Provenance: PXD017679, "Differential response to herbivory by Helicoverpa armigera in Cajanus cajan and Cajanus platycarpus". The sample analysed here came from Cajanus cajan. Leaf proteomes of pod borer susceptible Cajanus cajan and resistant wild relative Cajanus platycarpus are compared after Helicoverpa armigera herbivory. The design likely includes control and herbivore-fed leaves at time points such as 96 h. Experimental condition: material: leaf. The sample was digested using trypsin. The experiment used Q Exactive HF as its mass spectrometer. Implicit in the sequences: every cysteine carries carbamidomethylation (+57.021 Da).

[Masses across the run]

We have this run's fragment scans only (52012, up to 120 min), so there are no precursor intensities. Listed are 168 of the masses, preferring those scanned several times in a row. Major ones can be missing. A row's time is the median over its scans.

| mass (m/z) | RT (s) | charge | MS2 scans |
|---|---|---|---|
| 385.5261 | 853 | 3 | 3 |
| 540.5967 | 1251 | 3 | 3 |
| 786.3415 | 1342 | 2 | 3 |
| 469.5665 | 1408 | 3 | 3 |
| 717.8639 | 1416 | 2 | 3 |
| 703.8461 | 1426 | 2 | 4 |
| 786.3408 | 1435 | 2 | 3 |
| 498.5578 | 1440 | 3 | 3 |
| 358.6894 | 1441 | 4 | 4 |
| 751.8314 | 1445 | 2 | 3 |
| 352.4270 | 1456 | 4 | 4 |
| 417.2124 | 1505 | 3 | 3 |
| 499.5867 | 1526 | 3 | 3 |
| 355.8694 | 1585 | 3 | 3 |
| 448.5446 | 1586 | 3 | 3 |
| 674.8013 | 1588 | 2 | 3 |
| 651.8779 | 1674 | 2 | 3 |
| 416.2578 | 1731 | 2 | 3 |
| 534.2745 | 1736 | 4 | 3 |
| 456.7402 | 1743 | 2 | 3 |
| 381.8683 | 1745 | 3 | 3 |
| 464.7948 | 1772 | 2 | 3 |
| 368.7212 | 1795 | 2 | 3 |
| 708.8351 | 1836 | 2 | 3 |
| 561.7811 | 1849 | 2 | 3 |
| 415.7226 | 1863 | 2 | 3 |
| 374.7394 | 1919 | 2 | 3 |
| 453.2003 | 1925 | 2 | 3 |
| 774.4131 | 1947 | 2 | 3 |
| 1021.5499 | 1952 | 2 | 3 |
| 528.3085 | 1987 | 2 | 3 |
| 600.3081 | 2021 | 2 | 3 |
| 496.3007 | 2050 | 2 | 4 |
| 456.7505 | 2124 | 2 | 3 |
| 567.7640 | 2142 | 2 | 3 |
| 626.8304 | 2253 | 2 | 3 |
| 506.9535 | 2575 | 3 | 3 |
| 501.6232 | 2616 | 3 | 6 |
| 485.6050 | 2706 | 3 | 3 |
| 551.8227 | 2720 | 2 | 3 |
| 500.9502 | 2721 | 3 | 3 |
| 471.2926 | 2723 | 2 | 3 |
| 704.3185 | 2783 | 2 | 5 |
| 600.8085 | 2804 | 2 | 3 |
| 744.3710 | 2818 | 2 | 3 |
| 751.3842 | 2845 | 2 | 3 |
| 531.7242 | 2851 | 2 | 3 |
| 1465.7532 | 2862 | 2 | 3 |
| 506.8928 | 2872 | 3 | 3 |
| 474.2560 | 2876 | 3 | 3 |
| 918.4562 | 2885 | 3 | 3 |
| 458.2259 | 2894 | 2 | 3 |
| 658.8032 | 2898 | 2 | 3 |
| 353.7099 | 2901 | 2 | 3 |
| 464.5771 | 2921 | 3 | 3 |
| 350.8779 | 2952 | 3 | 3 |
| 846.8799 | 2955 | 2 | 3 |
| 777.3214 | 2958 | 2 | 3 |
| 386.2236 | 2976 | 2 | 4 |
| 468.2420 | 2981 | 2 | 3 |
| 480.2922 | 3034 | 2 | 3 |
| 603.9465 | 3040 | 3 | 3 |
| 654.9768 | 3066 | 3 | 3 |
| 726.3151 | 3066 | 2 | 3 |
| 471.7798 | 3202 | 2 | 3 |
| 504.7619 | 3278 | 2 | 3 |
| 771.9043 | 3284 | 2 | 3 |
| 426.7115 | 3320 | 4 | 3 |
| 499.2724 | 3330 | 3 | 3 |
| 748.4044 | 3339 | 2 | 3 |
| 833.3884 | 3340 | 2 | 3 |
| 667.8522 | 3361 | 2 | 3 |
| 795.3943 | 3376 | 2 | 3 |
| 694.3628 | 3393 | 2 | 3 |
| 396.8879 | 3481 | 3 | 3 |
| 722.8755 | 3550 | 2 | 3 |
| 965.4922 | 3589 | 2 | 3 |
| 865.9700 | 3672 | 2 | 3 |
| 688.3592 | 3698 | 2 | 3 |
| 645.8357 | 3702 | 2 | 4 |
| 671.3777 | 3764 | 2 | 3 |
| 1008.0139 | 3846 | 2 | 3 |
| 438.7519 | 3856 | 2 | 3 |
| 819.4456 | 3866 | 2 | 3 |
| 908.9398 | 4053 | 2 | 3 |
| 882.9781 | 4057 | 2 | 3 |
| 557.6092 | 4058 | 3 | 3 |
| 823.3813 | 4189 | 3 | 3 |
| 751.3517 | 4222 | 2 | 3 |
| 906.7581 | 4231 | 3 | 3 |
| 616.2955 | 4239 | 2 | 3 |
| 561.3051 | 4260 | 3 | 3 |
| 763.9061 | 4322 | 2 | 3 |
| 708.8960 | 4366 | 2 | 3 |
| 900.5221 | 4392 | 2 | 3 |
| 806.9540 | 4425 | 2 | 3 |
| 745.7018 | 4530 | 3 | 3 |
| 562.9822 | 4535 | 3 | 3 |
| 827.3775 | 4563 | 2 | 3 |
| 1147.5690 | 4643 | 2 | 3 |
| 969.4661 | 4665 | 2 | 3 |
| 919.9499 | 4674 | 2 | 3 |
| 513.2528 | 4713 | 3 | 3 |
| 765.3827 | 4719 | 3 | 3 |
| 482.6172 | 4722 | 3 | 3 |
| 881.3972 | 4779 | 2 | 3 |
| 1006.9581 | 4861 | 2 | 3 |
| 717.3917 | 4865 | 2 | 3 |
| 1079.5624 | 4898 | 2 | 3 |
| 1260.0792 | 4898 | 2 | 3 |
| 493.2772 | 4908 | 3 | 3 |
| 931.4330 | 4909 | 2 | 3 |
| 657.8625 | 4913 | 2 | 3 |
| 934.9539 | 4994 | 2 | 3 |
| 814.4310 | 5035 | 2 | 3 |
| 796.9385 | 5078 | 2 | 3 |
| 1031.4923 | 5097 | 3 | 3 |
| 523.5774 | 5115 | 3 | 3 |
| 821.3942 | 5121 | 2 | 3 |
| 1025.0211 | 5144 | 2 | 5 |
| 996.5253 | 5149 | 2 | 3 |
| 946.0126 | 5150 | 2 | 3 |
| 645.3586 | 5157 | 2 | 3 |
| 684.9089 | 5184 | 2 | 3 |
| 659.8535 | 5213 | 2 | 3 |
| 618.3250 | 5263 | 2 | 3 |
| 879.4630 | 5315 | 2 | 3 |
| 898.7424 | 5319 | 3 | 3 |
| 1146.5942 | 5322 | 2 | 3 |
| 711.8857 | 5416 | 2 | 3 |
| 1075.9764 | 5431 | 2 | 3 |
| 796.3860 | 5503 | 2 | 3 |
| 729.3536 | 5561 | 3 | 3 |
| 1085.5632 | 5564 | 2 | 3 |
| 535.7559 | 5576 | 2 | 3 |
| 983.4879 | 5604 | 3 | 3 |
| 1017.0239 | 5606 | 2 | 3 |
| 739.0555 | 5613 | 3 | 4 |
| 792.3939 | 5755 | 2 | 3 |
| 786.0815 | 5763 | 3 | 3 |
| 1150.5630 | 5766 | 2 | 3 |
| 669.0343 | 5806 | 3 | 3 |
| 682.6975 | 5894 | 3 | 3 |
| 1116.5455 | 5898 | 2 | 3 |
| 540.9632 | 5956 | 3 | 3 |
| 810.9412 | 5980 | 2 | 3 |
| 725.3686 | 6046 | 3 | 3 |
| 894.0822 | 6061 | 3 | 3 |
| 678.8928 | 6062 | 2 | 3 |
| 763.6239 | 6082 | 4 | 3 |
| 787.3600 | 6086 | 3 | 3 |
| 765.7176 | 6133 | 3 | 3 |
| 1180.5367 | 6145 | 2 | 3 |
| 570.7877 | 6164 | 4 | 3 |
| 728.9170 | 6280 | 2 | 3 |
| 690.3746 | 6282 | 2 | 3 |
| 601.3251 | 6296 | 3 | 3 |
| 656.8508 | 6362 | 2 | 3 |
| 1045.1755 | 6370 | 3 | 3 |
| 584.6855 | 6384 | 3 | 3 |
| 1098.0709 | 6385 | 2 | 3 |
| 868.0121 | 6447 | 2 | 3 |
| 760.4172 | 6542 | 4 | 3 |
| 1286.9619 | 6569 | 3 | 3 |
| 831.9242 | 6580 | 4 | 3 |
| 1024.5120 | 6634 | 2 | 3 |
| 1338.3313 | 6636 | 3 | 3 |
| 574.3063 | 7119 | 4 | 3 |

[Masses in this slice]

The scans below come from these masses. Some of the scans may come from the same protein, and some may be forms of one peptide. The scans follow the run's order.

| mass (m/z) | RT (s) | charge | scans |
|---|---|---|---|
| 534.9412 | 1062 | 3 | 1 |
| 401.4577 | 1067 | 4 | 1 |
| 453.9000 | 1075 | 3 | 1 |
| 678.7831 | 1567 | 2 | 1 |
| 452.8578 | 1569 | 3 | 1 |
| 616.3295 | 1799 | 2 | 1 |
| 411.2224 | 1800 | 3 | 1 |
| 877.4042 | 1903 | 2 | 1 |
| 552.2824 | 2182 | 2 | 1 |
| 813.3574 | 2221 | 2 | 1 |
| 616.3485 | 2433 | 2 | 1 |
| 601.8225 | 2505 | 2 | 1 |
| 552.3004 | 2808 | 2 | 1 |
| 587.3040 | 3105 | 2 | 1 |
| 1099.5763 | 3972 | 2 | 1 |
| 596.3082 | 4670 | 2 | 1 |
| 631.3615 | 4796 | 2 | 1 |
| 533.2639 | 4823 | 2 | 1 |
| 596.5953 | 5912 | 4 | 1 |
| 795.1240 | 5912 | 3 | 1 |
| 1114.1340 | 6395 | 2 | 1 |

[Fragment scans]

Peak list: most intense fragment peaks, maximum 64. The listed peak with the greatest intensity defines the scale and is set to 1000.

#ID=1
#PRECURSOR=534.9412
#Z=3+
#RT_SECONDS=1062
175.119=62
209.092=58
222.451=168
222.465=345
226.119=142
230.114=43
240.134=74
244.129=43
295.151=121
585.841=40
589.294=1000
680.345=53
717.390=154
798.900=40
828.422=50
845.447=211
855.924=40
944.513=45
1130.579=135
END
Putative IDs: {"DKTQGEVQKPSTER": 0.99}
Protein: Elongation factor Ts, mitochondrial (EFTS, A0A151TIT2)
Matched peaks:
y1 175.119
y5 589.294
y5^2+ 295.151
y6 717.390
y7 845.447
y8 944.513
y10 1130.579
y12^2+ 680.345
b2 244.129
y7-NH3 828.422
b2-H2O 226.119
int(TQ) 230.114

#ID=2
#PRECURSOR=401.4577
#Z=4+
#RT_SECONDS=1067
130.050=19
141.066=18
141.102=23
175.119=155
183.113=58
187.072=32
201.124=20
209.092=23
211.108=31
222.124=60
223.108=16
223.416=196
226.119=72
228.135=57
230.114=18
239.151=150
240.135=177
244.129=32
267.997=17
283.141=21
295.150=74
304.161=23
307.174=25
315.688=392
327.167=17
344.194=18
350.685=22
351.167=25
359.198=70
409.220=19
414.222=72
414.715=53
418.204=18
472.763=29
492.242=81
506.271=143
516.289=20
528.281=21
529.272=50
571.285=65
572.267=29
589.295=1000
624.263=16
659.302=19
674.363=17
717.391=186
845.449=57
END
The same neutral mass as scan 1, in a different charge state and at about the same time. Recurring here: that scan's b2, y1, y5, y5^2+, y6 and y7.
Putative IDs: {"DKTQGEVQKPSTER": 0.99}
Protein: Elongation factor Ts, mitochondrial (EFTS, A0A151TIT2)
Matched peaks:
y1 175.119
y2 304.161
y4 492.242
y5 589.295
y5^2+ 295.150
y6 717.391
y6^2+ 359.198
y7 845.449
y8^2+ 472.763
b2 244.129
b6 659.302
y5-H2O 571.285
y5-NH3 572.267
y6-NH3^2+ 350.685
y7-H2O^2+ 414.222
y7-NH3^2+ 414.715
y9-H2O^2+ 528.281
b2-H2O 226.119
b3-H2O 327.167
int(GE) 187.072
int(VQ) 228.135
int(TQ) 230.114

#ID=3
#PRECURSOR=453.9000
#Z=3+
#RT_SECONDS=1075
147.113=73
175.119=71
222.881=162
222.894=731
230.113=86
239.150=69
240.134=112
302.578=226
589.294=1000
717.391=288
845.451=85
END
Against scan 2, this peptide measures about 243.12 Da lighter. The peaks in common include scan 2's y1, y5, y6 and y7.
Putative IDs: {"TQGEVQKPSTER": 0.90}
Protein: Elongation factor Ts, mitochondrial (EFTS, A0A151TIT2)
Matched peaks:
y1 175.119
y5 589.294
y6 717.391
y7 845.451
b2 230.113

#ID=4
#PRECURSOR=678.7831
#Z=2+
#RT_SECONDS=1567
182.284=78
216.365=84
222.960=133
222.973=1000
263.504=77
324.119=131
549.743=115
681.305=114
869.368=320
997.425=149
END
Putative IDs: {"EETGAGMMDCKK": 0.90}
Protein: Elongation factor Ts, mitochondrial (EFTS, A0A151TIT2)
Matched peaks:
y5 681.305
y7 869.368
y9 997.425
y10^2+ 549.743

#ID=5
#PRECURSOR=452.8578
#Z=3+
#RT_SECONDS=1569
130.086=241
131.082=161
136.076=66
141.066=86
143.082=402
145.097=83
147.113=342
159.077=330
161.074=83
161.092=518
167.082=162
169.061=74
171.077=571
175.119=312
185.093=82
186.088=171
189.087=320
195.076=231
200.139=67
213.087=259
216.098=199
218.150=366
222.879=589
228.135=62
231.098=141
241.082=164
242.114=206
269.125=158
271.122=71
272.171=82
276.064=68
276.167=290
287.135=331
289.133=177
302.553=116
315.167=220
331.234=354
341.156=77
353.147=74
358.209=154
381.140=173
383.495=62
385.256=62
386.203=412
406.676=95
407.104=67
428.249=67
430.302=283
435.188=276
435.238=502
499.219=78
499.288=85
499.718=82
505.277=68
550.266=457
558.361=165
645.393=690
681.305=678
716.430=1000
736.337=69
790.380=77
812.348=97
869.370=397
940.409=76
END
Putative IDs: {"EETGAGMMDCKK": 0.99}
Protein: Elongation factor Ts, mitochondrial (EFTS, A0A151TIT2)
Matched peaks:
y1 147.113
y3 435.238
y4 550.266
y5 681.305
y5^2+ 341.156
y6 812.348
y6^2+ 406.676
y7 869.370
y7^2+ 435.188
y8 940.409
y9^2+ 499.219
y1-NH3 130.086
b2-H2O 241.082
a2 231.098
int(GAG) 186.088
int(TGAG) 287.135
int(MDC) 407.104
y9^2+ 13C 499.718

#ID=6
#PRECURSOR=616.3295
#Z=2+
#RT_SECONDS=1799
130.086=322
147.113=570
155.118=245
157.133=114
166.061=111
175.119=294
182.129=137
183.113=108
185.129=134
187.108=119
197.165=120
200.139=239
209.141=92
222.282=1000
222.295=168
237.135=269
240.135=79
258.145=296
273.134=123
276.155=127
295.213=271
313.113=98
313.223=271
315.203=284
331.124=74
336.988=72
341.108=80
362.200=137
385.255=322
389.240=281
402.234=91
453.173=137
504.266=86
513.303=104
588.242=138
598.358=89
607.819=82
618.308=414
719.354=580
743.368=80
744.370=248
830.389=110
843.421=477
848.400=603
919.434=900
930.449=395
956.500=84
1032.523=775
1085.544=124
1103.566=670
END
Putative IDs: {"KALAETGGDLEK": 0.99}
Protein: Elongation factor Ts, mitochondrial (EFTS, A0A151TIT2)
Matched peaks:
y1 147.113
y2 276.155
y3 389.240
y4 504.266
y6 618.308
y7 719.354
y8 848.400
y9 919.434
y10 1032.523
y11 1103.566
b2 200.139
b3 313.223
b5 513.303
b9 843.421
b10 956.500
b11 1085.544
y1-NH3 130.086
y2-H2O 258.145
y8-H2O 830.389
b2-H2O 182.129
b2-NH3 183.113
b3-H2O 295.213
precursor-NH3^2+ 607.819
int(AL-CO) 157.133
int(AL) 185.129
int(TGGD) 331.124

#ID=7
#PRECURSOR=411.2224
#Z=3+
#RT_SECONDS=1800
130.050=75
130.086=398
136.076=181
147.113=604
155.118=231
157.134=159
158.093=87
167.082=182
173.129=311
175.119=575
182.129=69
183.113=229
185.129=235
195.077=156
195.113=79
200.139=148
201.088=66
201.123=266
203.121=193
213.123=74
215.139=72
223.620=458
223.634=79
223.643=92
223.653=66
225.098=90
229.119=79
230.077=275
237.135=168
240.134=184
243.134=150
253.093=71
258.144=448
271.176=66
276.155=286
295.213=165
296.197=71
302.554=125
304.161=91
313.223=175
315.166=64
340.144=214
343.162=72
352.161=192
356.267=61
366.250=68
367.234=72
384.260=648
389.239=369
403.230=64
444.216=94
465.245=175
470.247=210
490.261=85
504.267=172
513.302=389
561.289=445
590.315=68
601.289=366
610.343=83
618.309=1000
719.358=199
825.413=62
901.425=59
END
Same neutral mass as scan 6, at another charge and at about the same time. Recurring here: that scan's b3, b5, y1, y2, y3, y4, y6 and y7.
Putative IDs: {"KALAETGGDLEK": 0.99}
Protein: Elongation factor Ts, mitochondrial (EFTS, A0A151TIT2)
Matched peaks:
y1 147.113
y2 276.155
y3 389.239
y4 504.267
y5 561.289
y6 618.309
y7 719.358
b2 200.139
b3 313.223
b4 384.260
b5 513.302
y1-NH3 130.086
y2-H2O 258.144
y6-NH3 601.289
y9-H2O 901.425
b2-H2O 182.129
b2-NH3 183.113
b3-H2O 295.213
b3-NH3 296.197
b4-H2O 366.250
b4-NH3 367.234
b9-H2O 825.413
b10-NH3^2+ 470.247
a4 356.267
int(AL-CO) 157.134
int(AL) 185.129
int(AE) 201.088
int(DL-CO) 201.123
int(LE-CO) 215.139
int(DL) 229.119
int(GGD) 230.077
int(LE) 243.134
int(GGDL) 343.162

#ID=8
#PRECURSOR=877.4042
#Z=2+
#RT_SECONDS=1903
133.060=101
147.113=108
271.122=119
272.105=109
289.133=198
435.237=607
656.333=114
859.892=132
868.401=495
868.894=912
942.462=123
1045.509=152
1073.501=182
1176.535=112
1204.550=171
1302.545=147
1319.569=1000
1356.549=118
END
Putative IDs: {"QLREETGAGMMDCKK": 0.99}
Protein: Elongation factor Ts, mitochondrial (EFTS, A0A151TIT2)
Matched peaks:
y1 147.113
y3 435.237
y12 1356.549
b5 656.333
b9 942.462
b10 1073.501
b11 1204.550
b12 1319.569
b12-NH3 1302.545
a10 1045.509
precursor-H2O^2+ 868.401
precursor-NH3^2+ 868.894
int(CK) 289.133

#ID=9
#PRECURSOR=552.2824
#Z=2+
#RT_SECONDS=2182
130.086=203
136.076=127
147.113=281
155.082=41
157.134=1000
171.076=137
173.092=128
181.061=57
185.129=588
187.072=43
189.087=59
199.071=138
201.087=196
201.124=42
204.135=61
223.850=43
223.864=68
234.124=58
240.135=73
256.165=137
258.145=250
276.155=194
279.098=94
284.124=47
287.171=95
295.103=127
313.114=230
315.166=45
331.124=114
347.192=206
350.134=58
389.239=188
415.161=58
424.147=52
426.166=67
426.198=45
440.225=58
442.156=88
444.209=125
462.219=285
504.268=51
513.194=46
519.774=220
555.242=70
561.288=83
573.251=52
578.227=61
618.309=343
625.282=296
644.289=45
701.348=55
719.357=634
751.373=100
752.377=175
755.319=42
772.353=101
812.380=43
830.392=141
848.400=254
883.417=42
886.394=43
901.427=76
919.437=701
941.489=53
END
Against scan 6, the neutral mass is about 128.09 Da lighter. Shared peaks include that scan's y1, y2, y3, y4, y6, y7, y8 and y9. Moved by the same mass: scan 6's b3 to 185.129 (b2 here).
Putative IDs: {"ALAETGGDLEK": 0.99}
Protein: Elongation factor Ts, mitochondrial (EFTS, A0A151TIT2)
Matched peaks:
y1 147.113
y2 276.155
y3 389.239
y4 504.268
y5 561.288
y6 618.309
y7 719.357
y8 848.400
y9 919.437
b2 185.129
b3 256.165
y1-NH3 130.086
y2-H2O 258.145
y7-H2O 701.348
y8-H2O 830.392
y9-H2O 901.427
a2 157.134
int(AE-CO) 173.092
int(AE) 201.087
int(TGGD) 331.124

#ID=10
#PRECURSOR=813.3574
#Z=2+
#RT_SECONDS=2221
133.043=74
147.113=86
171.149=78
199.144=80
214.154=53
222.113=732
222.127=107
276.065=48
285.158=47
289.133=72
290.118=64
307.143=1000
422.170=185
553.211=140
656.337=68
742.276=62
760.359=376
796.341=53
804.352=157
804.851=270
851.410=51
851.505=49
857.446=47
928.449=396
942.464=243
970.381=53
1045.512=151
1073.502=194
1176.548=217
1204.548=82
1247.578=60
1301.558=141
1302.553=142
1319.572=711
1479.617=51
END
Against scan 8, the neutral mass is about 128.09 Da lighter. Recurring here: that scan's b5, b9, b10, b11, b12 and y1. Shifted by that mass: that scan's y3 to 307.143 (y2 here).
Putative IDs: {"QLREETGAGMMDCK": 0.90}
Protein: Elongation factor Ts, mitochondrial (EFTS, A0A151TIT2)
Matched peaks:
y1 147.113
y2 307.143
y3 422.170
y4 553.211
y9 970.381
b5 656.337
b9 942.464
b10 1073.502
b11 1204.548
b12 1319.572
b13 1479.617
y2-H2O 289.133
y2-NH3 290.118
b12-H2O 1301.558
b12-NH3 1302.553
a2 214.154
a10 1045.512
a11 1176.548
precursor-H2O^2+ 804.352
precursor-NH3^2+ 804.851
int(DC) 276.065
immonium C(cam) 133.043

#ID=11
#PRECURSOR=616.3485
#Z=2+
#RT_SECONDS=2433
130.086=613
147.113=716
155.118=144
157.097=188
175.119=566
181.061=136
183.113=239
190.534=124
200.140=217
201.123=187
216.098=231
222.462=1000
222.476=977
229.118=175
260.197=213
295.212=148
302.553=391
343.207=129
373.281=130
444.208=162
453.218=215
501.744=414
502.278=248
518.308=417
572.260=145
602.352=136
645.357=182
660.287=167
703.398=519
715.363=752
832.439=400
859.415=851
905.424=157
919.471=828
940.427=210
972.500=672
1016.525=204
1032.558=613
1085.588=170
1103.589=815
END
Putative IDs: {"KALSETGGDIIK": 0.99}
Protein: Elongation factor Ts, mitochondrial (EFTS, A0A151TIT2)
Matched peaks:
y1 147.113
y2 260.197
y3 373.281
y6 602.352
y7 703.398
y8 832.439
y9 919.471
y10 1032.558
y11 1103.589
b2 200.140
b9 859.415
b10 972.500
b11 1085.588
y1-NH3 130.086
b2-NH3 183.113
b3-H2O 295.212
int(LS) 201.123
int(TGG) 216.098
int(DI) 229.118

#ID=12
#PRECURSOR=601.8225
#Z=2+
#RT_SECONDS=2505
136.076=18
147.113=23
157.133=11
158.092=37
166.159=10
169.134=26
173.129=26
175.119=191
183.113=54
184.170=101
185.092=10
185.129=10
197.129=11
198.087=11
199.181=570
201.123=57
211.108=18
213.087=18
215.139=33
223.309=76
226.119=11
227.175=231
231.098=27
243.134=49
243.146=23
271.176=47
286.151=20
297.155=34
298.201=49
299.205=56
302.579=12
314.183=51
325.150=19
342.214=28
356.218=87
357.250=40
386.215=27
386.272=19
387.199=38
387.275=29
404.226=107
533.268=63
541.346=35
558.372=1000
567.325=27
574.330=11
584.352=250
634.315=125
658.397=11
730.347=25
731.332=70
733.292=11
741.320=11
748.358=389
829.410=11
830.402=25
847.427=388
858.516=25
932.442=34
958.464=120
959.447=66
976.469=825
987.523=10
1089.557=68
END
Putative IDs: {"LIEVNTETQR": 0.99}
Protein: Elongation factor Ts, mitochondrial (EFTS, A0A151TIT2)
Matched peaks:
y1 175.119
y3 404.226
y4 533.268
y5 634.315
y6 748.358
y7 847.427
y8 976.469
y9 1089.557
b2 227.175
b3 356.218
y1-NH3 158.092
y2-NH3 286.151
y3-H2O 386.215
y3-NH3 387.199
y6-H2O 730.347
y6-NH3 731.332
y7-H2O 829.410
y7-NH3 830.402
y8-H2O 958.464
y8-NH3 959.447
a2 199.181
int(TE-H2O) 213.087
int(IE-CO) 215.139
int(TE) 231.098
int(IE) 243.134

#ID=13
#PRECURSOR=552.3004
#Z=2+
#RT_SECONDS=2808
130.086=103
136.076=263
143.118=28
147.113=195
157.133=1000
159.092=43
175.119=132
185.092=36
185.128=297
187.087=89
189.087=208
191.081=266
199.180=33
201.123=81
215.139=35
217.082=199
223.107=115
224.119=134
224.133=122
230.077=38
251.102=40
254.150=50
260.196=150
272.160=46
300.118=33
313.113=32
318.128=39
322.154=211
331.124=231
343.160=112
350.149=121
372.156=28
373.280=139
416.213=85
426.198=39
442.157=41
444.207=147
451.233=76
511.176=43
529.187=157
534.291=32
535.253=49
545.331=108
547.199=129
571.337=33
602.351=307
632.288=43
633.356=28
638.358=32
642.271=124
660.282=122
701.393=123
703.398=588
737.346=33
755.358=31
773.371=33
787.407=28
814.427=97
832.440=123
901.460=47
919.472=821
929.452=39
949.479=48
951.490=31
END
Relative to scan 11, this peptide measures about 128.10 Da lighter. Shared peaks include that scan's y1, y2, y3, y6, y7, y8 and y9.
Putative IDs: {"ALSETGGDIIK": 0.99}
Protein: Elongation factor Ts, mitochondrial (EFTS, A0A151TIT2)
Matched peaks:
y1 147.113
y2 260.196
y3 373.280
y5 545.331
y6 602.351
y7 703.398
y8 832.440
y9 919.472
b2 185.128
b3 272.160
y1-NH3 130.086
y8-H2O 814.427
y9-H2O 901.460
y9-H2O^2+ 451.233
b3-H2O 254.150
a2 157.133
int(SE-CO) 189.087
int(LS) 201.123
int(SE) 217.082
int(GGD) 230.077
int(SET-H2O) 300.118
int(SET) 318.128
int(TGGD) 331.124
int(GGDI) 343.160

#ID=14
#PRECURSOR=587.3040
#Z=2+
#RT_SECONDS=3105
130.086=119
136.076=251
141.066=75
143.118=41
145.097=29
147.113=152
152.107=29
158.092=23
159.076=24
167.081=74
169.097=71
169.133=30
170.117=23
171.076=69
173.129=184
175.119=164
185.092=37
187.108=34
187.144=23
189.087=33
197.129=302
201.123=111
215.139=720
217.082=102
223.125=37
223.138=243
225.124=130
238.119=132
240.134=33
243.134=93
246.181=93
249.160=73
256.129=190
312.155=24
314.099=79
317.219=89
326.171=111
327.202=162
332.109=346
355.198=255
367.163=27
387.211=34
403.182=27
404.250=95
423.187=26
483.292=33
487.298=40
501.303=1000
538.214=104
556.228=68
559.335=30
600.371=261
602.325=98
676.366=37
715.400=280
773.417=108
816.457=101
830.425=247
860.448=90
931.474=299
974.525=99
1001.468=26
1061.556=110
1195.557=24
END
Putative IDs: {"ELTDDVPSAVK": 0.99}
Protein: Elongation factor Ts, mitochondrial (EFTS, A0A151TIT2)
Matched peaks:
y1 147.113
y2 246.181
y3 317.219
y4 404.250
y5 501.303
y6 600.371
y7 715.400
y8 830.425
y9 931.474
b2 243.134
y1-NH3 130.086
y5-H2O 483.292
b2-H2O 225.124
b3-H2O 326.171
b5-H2O 556.228
a2 215.139
int(SA-H2O) 141.066
int(SA) 159.076
int(PS-H2O) 167.081
int(VP-CO) 169.133
int(PS) 185.092
int(TD-CO) 189.087
int(VP) 197.129
int(TD) 217.082
int(PSA-H2O) 238.119
int(PSA) 256.129
int(DVP) 312.155
int(TDD-H2O) 314.099
int(TDD) 332.109
int(VPSA) 355.198

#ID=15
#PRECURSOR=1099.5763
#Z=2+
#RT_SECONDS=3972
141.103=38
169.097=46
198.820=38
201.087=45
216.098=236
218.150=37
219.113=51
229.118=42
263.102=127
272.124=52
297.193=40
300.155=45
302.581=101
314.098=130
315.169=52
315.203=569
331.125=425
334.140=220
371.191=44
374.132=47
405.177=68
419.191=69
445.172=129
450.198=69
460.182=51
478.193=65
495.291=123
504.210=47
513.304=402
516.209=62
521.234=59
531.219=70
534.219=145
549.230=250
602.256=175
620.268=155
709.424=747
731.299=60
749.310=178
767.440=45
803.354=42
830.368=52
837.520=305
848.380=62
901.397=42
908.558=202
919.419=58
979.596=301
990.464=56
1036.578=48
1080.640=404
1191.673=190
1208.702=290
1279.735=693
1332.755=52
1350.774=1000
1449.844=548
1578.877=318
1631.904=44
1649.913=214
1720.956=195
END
Putative IDs: not identified

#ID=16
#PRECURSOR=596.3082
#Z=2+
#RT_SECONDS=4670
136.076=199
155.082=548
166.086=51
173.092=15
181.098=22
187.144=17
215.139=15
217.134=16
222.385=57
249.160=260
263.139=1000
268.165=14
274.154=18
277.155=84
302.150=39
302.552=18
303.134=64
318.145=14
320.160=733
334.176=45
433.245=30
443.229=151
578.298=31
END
Putative IDs: no confident match

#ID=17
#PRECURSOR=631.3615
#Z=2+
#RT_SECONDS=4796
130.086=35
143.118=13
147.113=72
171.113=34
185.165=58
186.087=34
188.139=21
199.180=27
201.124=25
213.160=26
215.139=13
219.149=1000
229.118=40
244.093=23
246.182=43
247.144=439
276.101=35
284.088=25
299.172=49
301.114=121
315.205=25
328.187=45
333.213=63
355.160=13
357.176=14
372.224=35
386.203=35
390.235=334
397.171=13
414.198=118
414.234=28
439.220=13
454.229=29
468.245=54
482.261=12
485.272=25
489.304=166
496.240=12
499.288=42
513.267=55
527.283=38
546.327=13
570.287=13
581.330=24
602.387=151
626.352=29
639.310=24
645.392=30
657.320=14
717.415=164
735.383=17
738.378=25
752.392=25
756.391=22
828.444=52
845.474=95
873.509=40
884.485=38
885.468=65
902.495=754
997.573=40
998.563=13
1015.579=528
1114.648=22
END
Putative IDs: {"FVIGQDLVGSVK": 0.99}
Protein: Elongation factor Ts, mitochondrial (EFTS, A0A151TIT2)
Matched peaks:
y1 147.113
y2 246.182
y3 333.213
y4 390.235
y5 489.304
y6 602.387
y7 717.415
y8 845.474
y9 902.495
y10 1015.579
y11 1114.648
b2 247.144
y1-NH3 130.086
y3-H2O 315.205
y4-H2O 372.224
y8-NH3 828.444
y8-H2O^2+ 414.234
y9-H2O 884.485
y9-NH3 885.468
y10-H2O 997.573
y10-H2O^2+ 499.288
b7-NH3 756.391
a2 219.149
int(IG-CO) 143.118
int(IG) 171.113
int(VI-CO) 185.165
int(GQ) 186.087
int(DL-CO) 201.124
int(VI) 213.160
int(DL) 229.118
int(QD) 244.093
int(IGQ) 299.172
int(GQD) 301.114
int(DLV) 328.187
int(QDL) 357.176
int(IGQD) 414.198

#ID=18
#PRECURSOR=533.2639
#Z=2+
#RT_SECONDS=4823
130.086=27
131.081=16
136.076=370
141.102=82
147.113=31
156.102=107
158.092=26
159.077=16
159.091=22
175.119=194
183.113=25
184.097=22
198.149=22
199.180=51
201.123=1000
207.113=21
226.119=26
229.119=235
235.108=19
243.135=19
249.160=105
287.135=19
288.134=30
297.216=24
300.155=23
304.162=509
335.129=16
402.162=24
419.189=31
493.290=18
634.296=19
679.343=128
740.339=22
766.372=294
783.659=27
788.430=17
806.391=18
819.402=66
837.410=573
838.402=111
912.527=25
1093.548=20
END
Putative IDs: {"DIASFLDER": 0.99}
Protein: Elongation factor Ts, mitochondrial (EFTS, A0A151TIT2)
Matched peaks:
y1 175.119
y2 304.162
y3 419.189
y5 679.343
y6 766.372
y7 837.410
b2 229.119
b3 300.155
y1-NH3 158.092
y2-NH3 287.135
y3-NH3 402.162
y7-H2O 819.402
a2 201.123
int(AS-CO) 131.081
int(AS) 159.077
int(SF-CO) 207.113
int(SF) 235.108

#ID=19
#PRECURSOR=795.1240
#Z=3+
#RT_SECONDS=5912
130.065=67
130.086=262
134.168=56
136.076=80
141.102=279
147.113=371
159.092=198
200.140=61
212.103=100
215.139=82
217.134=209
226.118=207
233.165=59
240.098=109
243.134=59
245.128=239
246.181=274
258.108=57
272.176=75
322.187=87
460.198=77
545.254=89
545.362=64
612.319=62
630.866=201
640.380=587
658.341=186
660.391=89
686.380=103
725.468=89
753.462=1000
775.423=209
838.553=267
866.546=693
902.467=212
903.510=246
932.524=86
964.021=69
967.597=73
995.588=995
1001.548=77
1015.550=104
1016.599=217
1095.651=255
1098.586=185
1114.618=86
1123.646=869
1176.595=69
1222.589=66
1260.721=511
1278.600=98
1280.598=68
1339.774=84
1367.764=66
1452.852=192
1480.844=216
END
Putative IDs: {"RLGELALLEQPFIKDDSVLVK": 0.99}
Protein: Elongation factor Ts, mitochondrial (EFTS, A0A151TIT2)
Matched peaks:
y1 147.113
y2 246.181
y5 545.362
y6 660.391
y7 775.423
y8 903.510
y9 1016.599
y11 1260.721
y11^2+ 630.866
b6 640.380
b7 753.462
b8 866.546
b9 995.588
b10 1123.646
b12 1367.764
b13 1480.844
y1-NH3 130.086
y6-NH3^2+ 322.187
y12-NH3^2+ 686.380
a7 725.468
a8 838.553
a9 967.597
a10 1095.651
a12 1339.774
a13 1452.852
int(EL-CO) 215.139
int(PF-CO) 217.134
int(QP) 226.118
int(EQ-H2O) 240.098
int(EL) 243.134
int(PF) 245.128
int(EQ) 258.108

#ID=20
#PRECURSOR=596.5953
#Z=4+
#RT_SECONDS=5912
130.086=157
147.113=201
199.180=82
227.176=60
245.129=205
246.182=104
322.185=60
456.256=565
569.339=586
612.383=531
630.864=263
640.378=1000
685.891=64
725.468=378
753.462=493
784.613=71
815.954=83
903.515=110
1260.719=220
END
Same neutral mass as scan 19, in a different charge state and at about the same time. Recurring here: that scan's b6, b7, y1, y2, y8, y11 and y11^2+.
Putative IDs: {"RLGELALLEQPFIKDDSVLVK": 0.90}
Protein: Elongation factor Ts, mitochondrial (EFTS, A0A151TIT2)
Matched peaks:
y1 147.113
y2 246.182
y8 903.515
y11 1260.719
y11^2+ 630.864
y14^2+ 815.954
b4 456.256
b5 569.339
b6 640.378
b7 753.462
y1-NH3 130.086
y6-NH3^2+ 322.185
y12-H2O^2+ 685.891
a6 612.383
a7 725.468
int(LL-CO) 199.180
int(LL) 227.176
int(PF) 245.129

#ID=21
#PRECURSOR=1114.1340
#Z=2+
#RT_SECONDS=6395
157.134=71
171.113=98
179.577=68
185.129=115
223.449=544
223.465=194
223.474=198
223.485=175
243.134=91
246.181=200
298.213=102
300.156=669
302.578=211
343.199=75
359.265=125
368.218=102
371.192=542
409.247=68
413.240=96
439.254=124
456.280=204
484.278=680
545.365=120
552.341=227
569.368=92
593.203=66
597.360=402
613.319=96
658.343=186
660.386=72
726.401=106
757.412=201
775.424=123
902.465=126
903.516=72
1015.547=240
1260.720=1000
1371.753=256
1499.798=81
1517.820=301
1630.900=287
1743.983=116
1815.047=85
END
Compared with scan 19, this peptide measures about 156.10 Da lighter. Recurring here: scan 19's y2, y5, y7, y8 and y11. Moved by the same mass: scan 19's b6 to 484.278 (b5 here), b7 to 597.360 (b6 here).
Putative IDs: {"LGELALLEQPFIKDDSVLVK": 0.99}
Protein: Elongation factor Ts, mitochondrial (EFTS, A0A151TIT2)
Matched peaks:
y2 246.181
y3 359.265
y5 545.365
y7 775.424
y8 903.516
y11 1260.720
y13 1517.820
y14 1630.900
y15 1743.983
b2 171.113
b3 300.156
b4 413.240
b5 484.278
b6 597.360
y7-H2O 757.412
y12-NH3 1371.753
y13-H2O 1499.798
a5 456.280
a6 569.368
int(LA-CO) 157.134
int(LA) 185.129
int(EL) 243.134
int(LAL) 298.213
int(LEQ) 371.192

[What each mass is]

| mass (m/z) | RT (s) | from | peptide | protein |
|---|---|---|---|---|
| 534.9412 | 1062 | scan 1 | DKTQGEVQKPSTER | EFTS |
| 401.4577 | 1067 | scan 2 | DKTQGEVQKPSTER | EFTS |
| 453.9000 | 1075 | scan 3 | TQGEVQKPSTER | EFTS |
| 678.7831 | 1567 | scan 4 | EETGAGMMDCKK | EFTS |
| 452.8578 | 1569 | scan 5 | EETGAGMMDCKK | EFTS |
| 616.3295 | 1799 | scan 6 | KALAETGGDLEK | EFTS |
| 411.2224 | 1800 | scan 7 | KALAETGGDLEK | EFTS |
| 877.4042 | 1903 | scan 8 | QLREETGAGMMDCKK | EFTS |
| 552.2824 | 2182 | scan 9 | ALAETGGDLEK | EFTS |
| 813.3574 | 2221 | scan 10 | QLREETGAGMMDCK | EFTS |
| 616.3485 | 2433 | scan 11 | KALSETGGDIIK | EFTS |
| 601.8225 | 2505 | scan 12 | LIEVNTETQR | EFTS |
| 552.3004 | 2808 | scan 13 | ALSETGGDIIK | EFTS |
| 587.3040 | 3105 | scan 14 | ELTDDVPSAVK | EFTS |
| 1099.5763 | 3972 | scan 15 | unlabelled | - |
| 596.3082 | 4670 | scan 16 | unlabelled | - |
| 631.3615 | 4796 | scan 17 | FVIGQDLVGSVK | EFTS |
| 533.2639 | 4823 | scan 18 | DIASFLDER | EFTS |
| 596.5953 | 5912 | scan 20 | RLGELALLEQPFIKDDSVLVK | EFTS |
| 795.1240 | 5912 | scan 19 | RLGELALLEQPFIKDDSVLVK | EFTS |
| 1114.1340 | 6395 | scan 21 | LGELALLEQPFIKDDSVLVK | EFTS |

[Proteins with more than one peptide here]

- Scans 1, 2, 3, 4, 5, 6, 7, 8, 9, 10, 11, 12, 13, 14, 17, 18, 19, 20 and 21: 15 peptides of Elongation factor Ts, mitochondrial (EFTS, A0A151TIT2). These scans cover residues 162-171, 184-195, 254-276, 306-316, 528-553, 750-761 and 837-857 of its 894 residues.